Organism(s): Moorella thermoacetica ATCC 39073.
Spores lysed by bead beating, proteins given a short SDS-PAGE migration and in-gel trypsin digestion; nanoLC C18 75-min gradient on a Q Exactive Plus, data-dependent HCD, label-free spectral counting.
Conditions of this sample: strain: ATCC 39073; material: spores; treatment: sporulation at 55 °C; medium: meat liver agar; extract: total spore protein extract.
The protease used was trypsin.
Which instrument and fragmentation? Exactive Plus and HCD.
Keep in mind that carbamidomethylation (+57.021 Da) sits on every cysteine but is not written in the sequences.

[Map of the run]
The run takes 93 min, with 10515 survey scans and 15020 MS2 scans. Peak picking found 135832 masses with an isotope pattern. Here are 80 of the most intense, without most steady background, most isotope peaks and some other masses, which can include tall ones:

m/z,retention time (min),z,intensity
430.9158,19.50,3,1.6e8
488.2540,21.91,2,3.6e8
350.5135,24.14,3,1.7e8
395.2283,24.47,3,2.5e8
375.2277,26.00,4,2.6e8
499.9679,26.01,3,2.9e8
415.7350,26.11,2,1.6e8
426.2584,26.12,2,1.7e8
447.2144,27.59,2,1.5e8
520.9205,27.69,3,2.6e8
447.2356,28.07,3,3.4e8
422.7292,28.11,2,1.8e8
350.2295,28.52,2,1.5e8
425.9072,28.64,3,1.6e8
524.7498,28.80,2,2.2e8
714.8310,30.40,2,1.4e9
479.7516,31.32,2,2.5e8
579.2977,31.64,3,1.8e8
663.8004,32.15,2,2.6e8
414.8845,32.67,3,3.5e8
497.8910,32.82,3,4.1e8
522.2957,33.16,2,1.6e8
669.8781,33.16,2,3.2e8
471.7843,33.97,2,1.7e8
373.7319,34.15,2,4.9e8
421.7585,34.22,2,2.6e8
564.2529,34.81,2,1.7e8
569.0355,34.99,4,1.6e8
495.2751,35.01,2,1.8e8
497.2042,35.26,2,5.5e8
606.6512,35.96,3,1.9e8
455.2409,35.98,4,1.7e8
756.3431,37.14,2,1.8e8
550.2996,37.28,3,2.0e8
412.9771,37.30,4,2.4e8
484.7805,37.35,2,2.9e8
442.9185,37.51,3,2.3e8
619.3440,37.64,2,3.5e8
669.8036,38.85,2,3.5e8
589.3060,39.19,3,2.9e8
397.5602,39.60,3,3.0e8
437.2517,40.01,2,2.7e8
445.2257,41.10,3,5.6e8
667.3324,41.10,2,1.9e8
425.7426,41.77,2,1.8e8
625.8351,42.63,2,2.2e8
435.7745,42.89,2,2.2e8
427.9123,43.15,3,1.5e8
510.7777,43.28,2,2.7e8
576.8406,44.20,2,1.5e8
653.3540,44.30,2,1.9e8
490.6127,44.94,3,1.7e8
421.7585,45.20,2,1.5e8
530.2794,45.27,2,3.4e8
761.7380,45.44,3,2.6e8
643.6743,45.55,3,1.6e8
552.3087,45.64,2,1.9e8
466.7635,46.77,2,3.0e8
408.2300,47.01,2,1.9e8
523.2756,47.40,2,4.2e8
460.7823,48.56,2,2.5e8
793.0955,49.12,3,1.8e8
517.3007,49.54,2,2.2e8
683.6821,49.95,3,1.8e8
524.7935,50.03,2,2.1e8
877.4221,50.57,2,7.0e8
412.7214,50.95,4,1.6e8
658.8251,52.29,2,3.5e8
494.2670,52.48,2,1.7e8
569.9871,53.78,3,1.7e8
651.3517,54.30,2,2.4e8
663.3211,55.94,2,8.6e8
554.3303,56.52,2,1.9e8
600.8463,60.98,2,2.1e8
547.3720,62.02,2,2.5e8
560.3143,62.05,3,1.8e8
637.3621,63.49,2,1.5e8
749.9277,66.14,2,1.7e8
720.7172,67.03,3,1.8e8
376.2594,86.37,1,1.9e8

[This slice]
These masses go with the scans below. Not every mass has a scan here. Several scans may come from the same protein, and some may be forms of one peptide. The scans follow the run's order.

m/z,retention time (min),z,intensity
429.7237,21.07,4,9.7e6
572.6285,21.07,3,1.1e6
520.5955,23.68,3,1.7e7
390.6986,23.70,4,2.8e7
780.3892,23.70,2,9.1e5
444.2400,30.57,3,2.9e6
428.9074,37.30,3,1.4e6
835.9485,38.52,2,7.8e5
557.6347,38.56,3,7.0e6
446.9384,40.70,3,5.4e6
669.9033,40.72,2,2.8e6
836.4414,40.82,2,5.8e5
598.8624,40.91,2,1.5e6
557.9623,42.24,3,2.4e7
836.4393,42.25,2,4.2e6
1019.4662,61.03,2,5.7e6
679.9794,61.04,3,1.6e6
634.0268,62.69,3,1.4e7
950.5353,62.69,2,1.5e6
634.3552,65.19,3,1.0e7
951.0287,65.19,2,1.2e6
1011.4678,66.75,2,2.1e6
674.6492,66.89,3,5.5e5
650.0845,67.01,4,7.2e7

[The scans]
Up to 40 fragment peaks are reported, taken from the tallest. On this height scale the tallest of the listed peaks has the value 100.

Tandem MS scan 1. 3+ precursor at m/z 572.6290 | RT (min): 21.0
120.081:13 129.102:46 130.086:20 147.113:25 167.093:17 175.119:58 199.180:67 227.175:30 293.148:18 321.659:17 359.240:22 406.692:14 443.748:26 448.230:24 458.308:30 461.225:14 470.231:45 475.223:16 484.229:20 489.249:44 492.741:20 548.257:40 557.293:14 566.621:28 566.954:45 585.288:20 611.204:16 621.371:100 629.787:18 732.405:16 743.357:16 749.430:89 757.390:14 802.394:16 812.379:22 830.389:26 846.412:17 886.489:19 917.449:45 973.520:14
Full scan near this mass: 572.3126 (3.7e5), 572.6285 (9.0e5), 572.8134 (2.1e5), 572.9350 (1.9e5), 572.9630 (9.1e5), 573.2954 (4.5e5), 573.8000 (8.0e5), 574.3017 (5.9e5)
Potential peptides:
  RYGAHGTSHQYVALR: confident
Protein: Acetate kinase (ackA, Q2RJY3)
Fragment assignments:
y1 175.119
b5(2+) 293.148
b6(2+) 321.659
y3 359.240
b8-H2O(2+) 406.692
y7(2+) 443.748
b4 448.230
y4 458.308
b9-H2O(2+) 475.223
b9(2+) 484.229
b10(2+) 548.257
y10-H2O(2+) 557.293
prec-H2O(3+) 566.621
prec-NH3(3+) 566.954
b5 585.288
y5 621.371
b11(2+) 629.787
y6-NH3 732.405
b7 743.357
y6 749.430
a8 802.394
b8-H2O 812.379
b8 830.389
y7 886.489
y8 973.520

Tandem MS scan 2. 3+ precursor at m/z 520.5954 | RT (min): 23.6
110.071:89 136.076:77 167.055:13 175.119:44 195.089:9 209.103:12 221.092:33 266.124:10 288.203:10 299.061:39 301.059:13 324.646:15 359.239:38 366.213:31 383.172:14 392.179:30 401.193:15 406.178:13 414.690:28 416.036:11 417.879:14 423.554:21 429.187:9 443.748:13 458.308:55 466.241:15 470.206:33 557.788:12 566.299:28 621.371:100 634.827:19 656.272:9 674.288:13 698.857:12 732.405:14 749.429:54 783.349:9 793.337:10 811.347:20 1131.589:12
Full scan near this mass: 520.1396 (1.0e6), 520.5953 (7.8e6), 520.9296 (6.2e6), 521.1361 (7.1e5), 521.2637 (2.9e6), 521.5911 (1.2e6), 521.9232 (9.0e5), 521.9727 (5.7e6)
Relative to scan 1, the neutral mass is about 156.10 Da lighter. The peaks in common include that scan's y1, y3, y4, y5, y6 and y7(2+). Shifted by that mass, divided by the ion's charge: scan 1's b5 to 429.187 (b4 here), b8 to 674.288 (b7 here), b9(2+) to 406.178 (b8(2+) here), b10(2+) to 470.206 (b9(2+) here).
Potential peptides:
  YGAHGTSHQYVALR: confident
Protein: Acetate kinase (ackA, Q2RJY3)
Fragment assignments:
imm. H 110.071
imm. Y 136.076
y1 175.119
int(HG) 195.089
int(AH) 209.103
b2 221.092
int(HQ) 266.124
y2 288.203
y3 359.239
a4 401.193
b8(2+) 406.178
y11(3+) 423.554
b4 429.187
y7(2+) 443.748
y4 458.308
y13(3+) 466.241
b9(2+) 470.206
y10-NH3(2+) 557.788
y10(2+) 566.299
y5 621.371
y11(2+) 634.827
b7-H2O 656.272
b7 674.288
y13(2+) 698.857
y6-NH3 732.405
y6 749.429
a8 783.349
b8-H2O 793.337
b8 811.347
y10 1131.589

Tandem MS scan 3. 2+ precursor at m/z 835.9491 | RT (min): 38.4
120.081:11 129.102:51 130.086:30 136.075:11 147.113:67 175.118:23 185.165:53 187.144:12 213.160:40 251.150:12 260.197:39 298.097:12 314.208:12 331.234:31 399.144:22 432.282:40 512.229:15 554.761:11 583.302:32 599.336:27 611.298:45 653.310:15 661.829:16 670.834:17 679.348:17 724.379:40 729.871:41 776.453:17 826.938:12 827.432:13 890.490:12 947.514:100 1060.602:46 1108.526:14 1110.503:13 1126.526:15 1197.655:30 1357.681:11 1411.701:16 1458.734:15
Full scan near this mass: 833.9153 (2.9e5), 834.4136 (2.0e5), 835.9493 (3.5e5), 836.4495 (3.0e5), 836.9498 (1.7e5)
Potential peptides:
  VITCHLGNGSSITAIK: confident
Protein: Acetate kinase (ackA, Q2RJY3)
Fragment assignments:
y1-H2O 129.102
y1-NH3 130.086
y1 147.113
a2 185.165
b2 213.160
int(HL) 251.150
y2 260.197
int(CH) 298.097
b3 314.208
y3 331.234
int(TCH) 399.144
y4 432.282
int(ITCH) 512.229
b11-H2O(2+) 554.761
a5 583.302
y12(2+) 599.336
b5 611.298
b13-H2O(2+) 661.829
b13(2+) 670.834
y13(2+) 679.348
b6 724.379
y14(2+) 729.871
y8 776.453
prec-H2O(2+) 826.938
prec-NH3(2+) 827.432
y9 890.490
y10 947.514
y11 1060.602
b11-H2O 1108.526
b11 1126.526
y12 1197.655
y13 1357.681
b14 1411.701
y14 1458.734

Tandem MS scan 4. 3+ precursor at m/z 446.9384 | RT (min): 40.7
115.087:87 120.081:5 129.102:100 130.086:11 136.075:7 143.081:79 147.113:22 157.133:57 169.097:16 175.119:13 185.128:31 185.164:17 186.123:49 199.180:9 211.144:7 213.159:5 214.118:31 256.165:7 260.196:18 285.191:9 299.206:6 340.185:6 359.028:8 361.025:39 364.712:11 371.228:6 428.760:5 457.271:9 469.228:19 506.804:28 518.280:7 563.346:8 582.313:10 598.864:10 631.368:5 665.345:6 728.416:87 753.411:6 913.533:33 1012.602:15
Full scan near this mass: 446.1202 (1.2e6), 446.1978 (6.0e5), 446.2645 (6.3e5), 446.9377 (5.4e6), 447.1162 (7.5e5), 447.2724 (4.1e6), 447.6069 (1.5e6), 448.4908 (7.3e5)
Potential peptides:
  AAAIVGKPLEELK: tentative
  AAALVGKPLEELK: tentative
Mass alone cannot separate the I and L versions.
Protein: Acetate kinase (ackA, Q2RJY3)
Fragment assignments under the best match:
a2 115.087
y1-H2O 129.102
y1-NH3 130.086
b2 143.081
y1 147.113
int(AI-CO) 157.133
int(AI) 185.128
int(IV-CO) 185.164
a3 186.123
int(PL) 211.144
int(IV) 213.159
b3 214.118
int(AAI) 256.165
y2 260.196
int(VGK) 285.191
int(PLE) 340.185
y6(2+) 364.712
y3-H2O 371.228
y7(2+) 428.760
y8(2+) 457.271
int(PLEE) 469.228
y9(2+) 506.804
y4 518.280
y10(2+) 563.346
int(PLEEL) 582.313
y11(2+) 598.864
y5 631.368
y6 728.416
y8 913.533
y9 1012.602

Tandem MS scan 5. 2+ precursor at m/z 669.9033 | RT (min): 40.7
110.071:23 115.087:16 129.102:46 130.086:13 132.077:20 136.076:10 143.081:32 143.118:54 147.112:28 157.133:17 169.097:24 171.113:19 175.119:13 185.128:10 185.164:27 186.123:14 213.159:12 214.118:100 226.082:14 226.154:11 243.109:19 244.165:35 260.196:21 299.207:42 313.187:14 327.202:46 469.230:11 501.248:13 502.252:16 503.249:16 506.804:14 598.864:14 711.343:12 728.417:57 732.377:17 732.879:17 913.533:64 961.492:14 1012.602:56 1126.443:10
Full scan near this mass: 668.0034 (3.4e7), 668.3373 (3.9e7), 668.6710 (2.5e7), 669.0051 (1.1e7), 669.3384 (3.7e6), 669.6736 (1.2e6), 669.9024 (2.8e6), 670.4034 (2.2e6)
Potential peptides:
  AAAIVGKPLEELK: tentative
  AAALVGKPLEELK: tentative
Mass alone cannot separate the I and L versions.
Protein: Acetate kinase (ackA, Q2RJY3)
Fragment assignments under the best match:
a2 115.087
y1-H2O 129.102
y1-NH3 130.086
b2 143.081
y1 147.112
int(AI-CO) 157.133
int(AI) 185.128
int(IV-CO) 185.164
a3 186.123
int(IV) 213.159
b3 214.118
int(KP) 226.154
y2 260.196
a4 299.207
b4 327.202
int(PLEE) 469.230
y9(2+) 506.804
y11(2+) 598.864
y6 728.417
y8 913.533
y9 1012.602

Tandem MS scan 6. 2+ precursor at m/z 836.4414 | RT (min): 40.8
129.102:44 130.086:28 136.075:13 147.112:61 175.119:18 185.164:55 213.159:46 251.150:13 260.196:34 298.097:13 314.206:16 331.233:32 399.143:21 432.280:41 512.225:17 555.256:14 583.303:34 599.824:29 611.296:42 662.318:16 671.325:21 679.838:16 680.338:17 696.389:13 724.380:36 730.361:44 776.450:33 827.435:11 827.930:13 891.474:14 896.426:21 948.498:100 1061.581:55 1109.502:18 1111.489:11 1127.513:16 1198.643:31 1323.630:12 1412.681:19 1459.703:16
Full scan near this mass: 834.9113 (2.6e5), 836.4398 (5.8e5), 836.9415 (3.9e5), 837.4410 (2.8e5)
Compared with scan 3, the neutral mass is about 0.98 Da heavier. Shared peaks include scan 3's b3, b5, b6, y1, y2, y3, y4 and y8. Shifted by that mass, divided by the ion's charge: that scan's b11 to 1127.513, b13(2+) to 671.325, b14 to 1412.681, y9 to 891.474, y10 to 948.498.
Potential peptides:
  VITCHLGN[Deamidated]GSSITAIK: confident
Protein: Acetate kinase (ackA, Q2RJY3)
Fragment assignments:
y1-H2O 129.102
y1-NH3 130.086
y1 147.112
a2 185.164
b2 213.159
int(HL) 251.150
y2 260.196
int(CH) 298.097
b3 314.206
y3 331.233
int(TCH) 399.143
y4 432.280
int(ITCH) 512.225
b11-H2O(2+) 555.256
a5 583.303
y12(2+) 599.824
b5 611.296
b13-H2O(2+) 662.318
b13(2+) 671.325
y13(2+) 679.838
y13(2+) 13C 680.338
a6 696.389
b6 724.380
y14(2+) 730.361
y8 776.450
prec-H2O(2+) 827.435
prec-NH3(2+) 827.930
y9 891.474
b8 896.426
y10 948.498
y11 1061.581
b11-H2O 1109.502
b11 1127.513
y12 1198.643
b13-H2O 1323.630
b14 1412.681

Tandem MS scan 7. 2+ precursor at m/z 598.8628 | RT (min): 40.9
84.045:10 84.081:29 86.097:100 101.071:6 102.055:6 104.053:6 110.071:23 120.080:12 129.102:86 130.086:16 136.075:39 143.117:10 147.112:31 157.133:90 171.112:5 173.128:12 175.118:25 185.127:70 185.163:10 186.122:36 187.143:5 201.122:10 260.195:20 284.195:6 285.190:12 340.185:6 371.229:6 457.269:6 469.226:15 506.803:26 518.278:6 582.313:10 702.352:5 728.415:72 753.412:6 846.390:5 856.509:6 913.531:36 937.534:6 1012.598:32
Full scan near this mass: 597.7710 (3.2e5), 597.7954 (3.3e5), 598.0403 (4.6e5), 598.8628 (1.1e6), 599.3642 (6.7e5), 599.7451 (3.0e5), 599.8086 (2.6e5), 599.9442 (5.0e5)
Potential peptides:
  AIVGKPLEELK: leaning
  ALVGKPLEELK: doubtful
Mass alone cannot separate the I and L versions.
Protein: Acetate kinase (ackA, Q2RJY3)
Fragment assignments under the best match:
imm. E-H2O 84.045
imm. K-NH3 84.081
imm. L/I 86.097
imm. E 102.055
y1-H2O 129.102
y1-NH3 130.086
y1 147.112
a2 157.133
b2 185.127
int(GK) 186.122
y2 260.195
b3 284.195
int(VGK) 285.190
int(PLE) 340.185
y3-H2O 371.229
y8(2+) 457.269
int(PLEE) 469.226
y9(2+) 506.803
y4 518.278
int(PLEEL) 582.313
y6 728.415
y7 856.509
y8 913.531
b9 937.534
y9 1012.598

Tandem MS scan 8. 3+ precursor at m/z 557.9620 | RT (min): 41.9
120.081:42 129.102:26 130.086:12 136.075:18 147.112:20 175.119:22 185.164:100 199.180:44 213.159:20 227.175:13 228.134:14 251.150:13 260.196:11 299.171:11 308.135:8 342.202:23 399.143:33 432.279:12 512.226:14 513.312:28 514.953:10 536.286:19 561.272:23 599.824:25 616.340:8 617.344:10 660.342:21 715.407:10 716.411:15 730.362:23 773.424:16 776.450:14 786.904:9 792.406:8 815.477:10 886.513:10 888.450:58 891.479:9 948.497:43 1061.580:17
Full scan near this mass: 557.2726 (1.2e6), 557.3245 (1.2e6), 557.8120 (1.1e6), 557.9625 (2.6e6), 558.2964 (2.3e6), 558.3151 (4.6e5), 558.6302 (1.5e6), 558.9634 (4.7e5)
Same neutral mass as scan 6, in a different charge state. Recurring here: that scan's y2, y4, y8, y9, y10, y11, y12(2+) and y14(2+).
Potential peptides:
  VITCHLGN[Deamidated]GSSITAIK: confident
Protein: Acetate kinase (ackA, Q2RJY3)
Fragment assignments:
y1-H2O 129.102
y1-NH3 130.086
y1 147.112
a2 185.164
b2 213.159
y2 260.196
int(TCH) 399.143
y4 432.279
b10-NH3(2+) 512.226
y12(2+) 599.824
y14(2+) 730.362
y8 776.450
y15(2+) 786.904
y9 891.479
y10 948.497
y11 1061.580

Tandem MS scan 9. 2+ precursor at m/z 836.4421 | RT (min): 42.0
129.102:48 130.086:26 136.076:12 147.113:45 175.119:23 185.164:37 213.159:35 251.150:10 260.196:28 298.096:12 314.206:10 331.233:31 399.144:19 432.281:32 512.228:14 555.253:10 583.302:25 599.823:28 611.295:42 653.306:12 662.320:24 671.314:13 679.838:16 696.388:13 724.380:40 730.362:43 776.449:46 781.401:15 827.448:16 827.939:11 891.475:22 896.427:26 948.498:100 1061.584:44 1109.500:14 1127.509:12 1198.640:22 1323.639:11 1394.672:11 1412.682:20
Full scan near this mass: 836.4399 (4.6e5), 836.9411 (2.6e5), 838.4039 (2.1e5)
Same precursor as scan 6. The peaks in common include that scan's y8, y9, y10, y11, y12, y12(2+), y13(2+) and y14(2+).
Potential peptides:
  VITCHLGN[Deamidated]GSSITAIK: confident
Protein: Acetate kinase (ackA, Q2RJY3)
Fragment assignments:
y1-H2O 129.102
y1-NH3 130.086
y1 147.113
a2 185.164
b2 213.159
int(HL) 251.150
y2 260.196
int(CH) 298.096
b3 314.206
y3 331.233
int(TCH) 399.144
y4 432.281
b10-NH3(2+) 512.228
b11-H2O(2+) 555.253
a5 583.302
y12(2+) 599.823
b5 611.295
b13-H2O(2+) 662.320
y13(2+) 679.838
a6 696.388
b6 724.380
y14(2+) 730.362
y8 776.449
b7 781.401
y9 891.475
b8 896.427
y10 948.498
y11 1061.584
b11-H2O 1109.500
b11 1127.509
y12 1198.640
b13-H2O 1323.639
b14-H2O 1394.672
b14 1412.682

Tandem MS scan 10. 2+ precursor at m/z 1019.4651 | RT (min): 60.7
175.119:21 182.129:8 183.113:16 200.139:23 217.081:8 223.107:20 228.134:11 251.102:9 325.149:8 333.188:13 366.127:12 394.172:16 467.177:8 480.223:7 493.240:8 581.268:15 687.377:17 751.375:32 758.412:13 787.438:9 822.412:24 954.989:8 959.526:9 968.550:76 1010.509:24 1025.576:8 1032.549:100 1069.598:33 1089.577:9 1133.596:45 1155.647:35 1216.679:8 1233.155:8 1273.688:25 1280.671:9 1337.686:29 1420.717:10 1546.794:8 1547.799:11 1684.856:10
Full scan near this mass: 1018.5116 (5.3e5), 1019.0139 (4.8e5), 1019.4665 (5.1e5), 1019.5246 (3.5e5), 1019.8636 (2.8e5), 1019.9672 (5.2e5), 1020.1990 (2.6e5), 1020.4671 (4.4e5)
Potential peptides:
  SYDTSM[Oxidation]GFTPLAGLTM[Oxidation]GTR: confident
Protein: Acetate kinase (ackA, Q2RJY3)
Fragment assignments:
y1 175.119
int(DT) 217.081
a2 223.107
b2 251.102
y3 333.188
b3 366.127
b4 467.177
y4 480.223
y5 581.268
y7-CH4SO 687.377
y7 751.375
y8-CH4SO 758.412
y8 822.412
y10-CH4SO 968.550
y10 1032.549
y11-CH4SO 1069.598
y11 1133.596
y13-CH4SO 1273.688
y12 1280.671
y13 1337.686
y14-CH4SO 1420.717

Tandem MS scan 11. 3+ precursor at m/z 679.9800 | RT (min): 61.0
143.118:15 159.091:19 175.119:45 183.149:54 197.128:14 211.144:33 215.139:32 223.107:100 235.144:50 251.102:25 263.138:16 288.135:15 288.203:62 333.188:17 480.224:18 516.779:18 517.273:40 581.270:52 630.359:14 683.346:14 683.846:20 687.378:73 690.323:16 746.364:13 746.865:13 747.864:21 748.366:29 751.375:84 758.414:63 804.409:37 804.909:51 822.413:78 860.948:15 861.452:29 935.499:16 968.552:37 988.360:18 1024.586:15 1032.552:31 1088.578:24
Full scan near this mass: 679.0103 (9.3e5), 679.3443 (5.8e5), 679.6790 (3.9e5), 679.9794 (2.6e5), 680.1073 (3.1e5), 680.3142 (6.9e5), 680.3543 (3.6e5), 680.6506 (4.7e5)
The same neutral mass as scan 10, in a different charge state and at about the same time. The peaks in common include scan 10's b2, y1, y3, y4, y5, y7, y8 and y10.
Potential peptides:
  SYDTSM[Oxidation]GFTPLAGLTM[Oxidation]GTR: confident
Protein: Acetate kinase (ackA, Q2RJY3)
Fragment assignments:
y1 175.119
int(PL-CO) 183.149
int(LT-H2O) 197.128
int(PL) 211.144
int(LT) 215.139
a2 223.107
b2 251.102
y3 333.188
y4 480.224
y10(2+) 516.779
y5-CH4SO 517.273
y5 581.270
y6-CH4SO 630.359
y7-CH4SO 687.378
y7 751.375
y8-CH4SO 758.414
y8-H2O 804.409
y8 822.413
y9 935.499
y10-CH4SO 968.552
y10 1032.552

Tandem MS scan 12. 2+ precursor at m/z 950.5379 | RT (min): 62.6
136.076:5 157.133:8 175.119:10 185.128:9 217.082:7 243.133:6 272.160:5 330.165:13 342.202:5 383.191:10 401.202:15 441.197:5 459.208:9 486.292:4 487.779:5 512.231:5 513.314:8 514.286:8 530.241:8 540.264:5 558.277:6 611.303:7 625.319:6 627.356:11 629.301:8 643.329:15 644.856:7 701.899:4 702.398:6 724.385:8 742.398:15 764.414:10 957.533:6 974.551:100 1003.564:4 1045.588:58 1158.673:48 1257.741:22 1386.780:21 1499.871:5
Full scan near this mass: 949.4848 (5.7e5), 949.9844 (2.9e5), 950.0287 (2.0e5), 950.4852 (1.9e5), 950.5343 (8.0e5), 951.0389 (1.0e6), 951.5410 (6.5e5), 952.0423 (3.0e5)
Potential peptides:
  AISELEVLAPLHNGPALR: confident
Protein: Acetate kinase (ackA, Q2RJY3)
Fragment assignments:
a2 157.133
y1 175.119
b2 185.128
int(SE) 217.082
int(EL) 243.133
b3 272.160
int(ISE) 330.165
int(LEV) 342.202
b4-H2O 383.191
b4 401.202
int(SELE) 459.208
a5 486.292
y9(2+) 487.779
y5 513.314
b5 514.286
b6-H2O 625.319
y6 627.356
b6 643.329
b7-H2O 724.385
b7 742.398
y7 764.414
y9-NH3 957.533
y9 974.551
y10 1045.588
y11 1158.673
y12 1257.741
y13 1386.780
y14 1499.871

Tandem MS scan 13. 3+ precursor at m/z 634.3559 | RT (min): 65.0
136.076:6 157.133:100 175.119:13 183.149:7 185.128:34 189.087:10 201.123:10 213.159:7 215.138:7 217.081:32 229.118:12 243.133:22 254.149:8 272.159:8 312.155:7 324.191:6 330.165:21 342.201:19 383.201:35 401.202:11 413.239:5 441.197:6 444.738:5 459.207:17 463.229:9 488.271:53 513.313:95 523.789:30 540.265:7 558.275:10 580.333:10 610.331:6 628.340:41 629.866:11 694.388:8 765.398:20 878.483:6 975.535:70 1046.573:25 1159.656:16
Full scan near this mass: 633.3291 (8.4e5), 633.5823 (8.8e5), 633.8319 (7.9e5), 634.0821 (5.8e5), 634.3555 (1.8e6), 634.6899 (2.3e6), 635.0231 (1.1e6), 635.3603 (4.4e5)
Relative to scan 12, the neutral mass is about 0.98 Da heavier. The peaks in common include that scan's b2, b3, b4, y1 and y5. Moved by the same mass, divided by the ion's charge: that scan's y6 to 628.340, y7 to 765.398, y9 to 975.535, y9(2+) to 488.271, y10 to 1046.573.
Potential peptides:
  AISELEVLAPLHN[Deamidated]GPALR: confident
Protein: Acetate kinase (ackA, Q2RJY3)
Fragment assignments:
a2 157.133
y1 175.119
b2 185.128
int(SE-CO) 189.087
int(IS) 201.123
int(VL) 213.159
int(EL-CO) 215.138
int(SE) 217.081
int(EV) 229.118
int(EL) 243.133
b3-H2O 254.149
b3 272.159
int(ISE-H2O) 312.155
int(LEV-H2O) 324.191
int(ISE) 330.165
int(LEV) 342.201
y7(2+) 383.201
b4 401.202
int(EVLA) 413.239
int(SELE) 459.207
int(PLHN[Deamidated]) 463.229
y9(2+) 488.271
y5 513.313
y10(2+) 523.789
y11(2+) 580.333
y6 628.340
y12(2+) 629.866
y13(2+) 694.388
y7 765.398
y8 878.483
y9 975.535
y10 1046.573
y11 1159.656

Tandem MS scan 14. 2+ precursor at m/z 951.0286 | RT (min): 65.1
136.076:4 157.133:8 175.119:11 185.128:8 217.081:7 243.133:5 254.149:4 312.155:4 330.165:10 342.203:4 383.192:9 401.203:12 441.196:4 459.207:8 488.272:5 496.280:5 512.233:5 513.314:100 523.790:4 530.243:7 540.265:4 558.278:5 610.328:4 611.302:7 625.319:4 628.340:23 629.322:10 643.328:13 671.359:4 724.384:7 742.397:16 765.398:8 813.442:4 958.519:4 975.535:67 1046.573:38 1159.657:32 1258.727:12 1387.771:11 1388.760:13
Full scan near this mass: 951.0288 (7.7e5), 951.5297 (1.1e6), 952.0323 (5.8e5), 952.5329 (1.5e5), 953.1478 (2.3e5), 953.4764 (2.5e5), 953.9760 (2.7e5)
Same neutral mass as scan 13, at another charge and at about the same time. The peaks in common include scan 13's y5, y6, y7, y9, y9(2+), y10, y10(2+) and y11.
Potential peptides:
  AISELEVLAPLHN[Deamidated]GPALR: confident
Protein: Acetate kinase (ackA, Q2RJY3)
Fragment assignments:
a2 157.133
y1 175.119
b2 185.128
int(SE) 217.081
int(EL) 243.133
b3-H2O 254.149
int(ISE-H2O) 312.155
int(ISE) 330.165
int(LEV) 342.203
b4-H2O 383.192
b4 401.203
int(SELE) 459.207
y9(2+) 488.272
b5-H2O 496.280
y5 513.314
y10(2+) 523.790
b6-H2O 625.319
y6 628.340
b6 643.328
b7-H2O 724.384
b7 742.397
y7 765.398
y9 975.535
y10 1046.573
y11 1159.657
y12 1258.727
y13 1387.771

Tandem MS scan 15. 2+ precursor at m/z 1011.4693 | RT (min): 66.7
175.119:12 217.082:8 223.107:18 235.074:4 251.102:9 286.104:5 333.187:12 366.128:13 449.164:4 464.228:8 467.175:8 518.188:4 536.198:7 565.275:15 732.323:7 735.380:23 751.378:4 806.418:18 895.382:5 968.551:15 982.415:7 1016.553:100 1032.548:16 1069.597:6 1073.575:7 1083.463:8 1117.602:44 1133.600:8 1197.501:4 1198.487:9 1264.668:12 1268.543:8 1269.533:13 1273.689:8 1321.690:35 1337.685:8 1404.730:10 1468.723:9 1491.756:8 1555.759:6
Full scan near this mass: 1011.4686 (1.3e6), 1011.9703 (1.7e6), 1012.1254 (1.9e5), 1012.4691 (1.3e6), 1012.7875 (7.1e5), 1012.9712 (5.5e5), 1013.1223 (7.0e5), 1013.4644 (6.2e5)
Compared with scan 10, the neutral mass is about 15.99 Da lighter. The peaks in common include that scan's b2, b3, b4, y1 and y3. Moved by the same mass: scan 10's y4 to 464.228, y5 to 565.275, y7 to 735.380, y8 to 806.418, y10 to 1016.553.
Potential peptides:
  SYDTSM[Oxidation]GFTPLAGLTMGTR: confident
Protein: Acetate kinase (ackA, Q2RJY3)
Fragment assignments:
y1 175.119
int(DT) 217.082
a2 223.107
int(SM[Oxidation]) 235.074
b2 251.102
y3 333.187
b3 366.128
b4-H2O 449.164
y4 464.228
b4 467.175
b5-H2O 536.198
y5 565.275
y7 735.380
y8 806.418
y10 1016.553
y11 1117.602
y12 1264.668
b12-H2O 1269.533
y13 1321.690
y14-CH4SO 1404.730
y14 1468.723
y15-CH4SO 1491.756
y15 1555.759

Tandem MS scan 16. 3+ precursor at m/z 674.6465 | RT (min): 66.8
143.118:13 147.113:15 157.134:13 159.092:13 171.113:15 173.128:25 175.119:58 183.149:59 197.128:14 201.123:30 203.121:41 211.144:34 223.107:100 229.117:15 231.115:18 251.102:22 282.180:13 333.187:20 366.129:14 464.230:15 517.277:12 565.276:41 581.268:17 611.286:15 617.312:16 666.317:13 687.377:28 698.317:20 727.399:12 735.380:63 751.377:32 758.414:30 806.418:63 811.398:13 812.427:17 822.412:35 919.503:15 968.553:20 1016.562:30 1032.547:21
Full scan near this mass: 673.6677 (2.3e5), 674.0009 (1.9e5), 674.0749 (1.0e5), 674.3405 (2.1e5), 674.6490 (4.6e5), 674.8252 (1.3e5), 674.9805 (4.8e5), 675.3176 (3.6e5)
The same neutral mass as scan 15, in a different charge state and at about the same time. The peaks in common include that scan's b3, y1, y3, y4, y5, y7, y8 and y10.
Potential peptides:
  SYDTSM[Oxidation]GFTPLAGLTMGTR: confident
Protein: Acetate kinase (ackA, Q2RJY3)
Fragment assignments:
int(GL-CO) 143.118
int(GL) 171.113
y1 175.119
int(PL-CO) 183.149
int(PL) 211.144
a2 223.107
b2 251.102
int(PLA) 282.180
y3 333.187
b3 366.129
y4 464.230
y5 565.276
y7 735.380
y8 806.418
y9 919.503
y10 1016.562

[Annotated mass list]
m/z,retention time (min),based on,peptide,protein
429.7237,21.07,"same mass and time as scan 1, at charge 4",RYGAHGTSHQYVALR,ackA
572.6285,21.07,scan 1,RYGAHGTSHQYVALR,ackA
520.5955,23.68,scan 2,YGAHGTSHQYVALR,ackA
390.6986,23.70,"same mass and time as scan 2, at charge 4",YGAHGTSHQYVALR,ackA
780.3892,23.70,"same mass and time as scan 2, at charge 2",YGAHGTSHQYVALR,ackA
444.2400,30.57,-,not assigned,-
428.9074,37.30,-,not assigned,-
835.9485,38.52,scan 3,VITCHLGNGSSITAIK,ackA
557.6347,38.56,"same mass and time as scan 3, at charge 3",VITCHLGNGSSITAIK,ackA
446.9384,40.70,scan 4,AAAIVGKPLEELK (I or L uncertain),ackA
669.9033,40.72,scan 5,AAAIVGKPLEELK (I or L uncertain),ackA
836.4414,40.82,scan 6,VITCHLGN[Deamidated]GSSITAIK,ackA
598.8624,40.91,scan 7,AIVGKPLEELK (I or L uncertain),ackA
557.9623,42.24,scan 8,VITCHLGN[Deamidated]GSSITAIK,ackA
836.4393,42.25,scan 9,VITCHLGN[Deamidated]GSSITAIK,ackA
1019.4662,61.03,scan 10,SYDTSM[Oxidation]GFTPLAGLTM[Oxidation]GTR,ackA
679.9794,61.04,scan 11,SYDTSM[Oxidation]GFTPLAGLTM[Oxidation]GTR,ackA
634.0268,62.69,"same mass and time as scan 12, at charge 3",AISELEVLAPLHNGPALR,ackA
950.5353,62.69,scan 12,AISELEVLAPLHNGPALR,ackA
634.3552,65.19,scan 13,AISELEVLAPLHN[Deamidated]GPALR,ackA
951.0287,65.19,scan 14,AISELEVLAPLHN[Deamidated]GPALR,ackA
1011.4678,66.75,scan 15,SYDTSM[Oxidation]GFTPLAGLTMGTR,ackA
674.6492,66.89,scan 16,SYDTSM[Oxidation]GFTPLAGLTMGTR,ackA
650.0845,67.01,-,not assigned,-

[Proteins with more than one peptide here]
- Scans 1, 2, 3, 4, 5, 6, 7, 8, 9, 10, 11, 12, 13, 14, 15 and 16: 7 peptides of Acetate kinase (ackA, Q2RJY3). These scans cover residues 111-128, 175-218 and 222-240 of its 397 residues.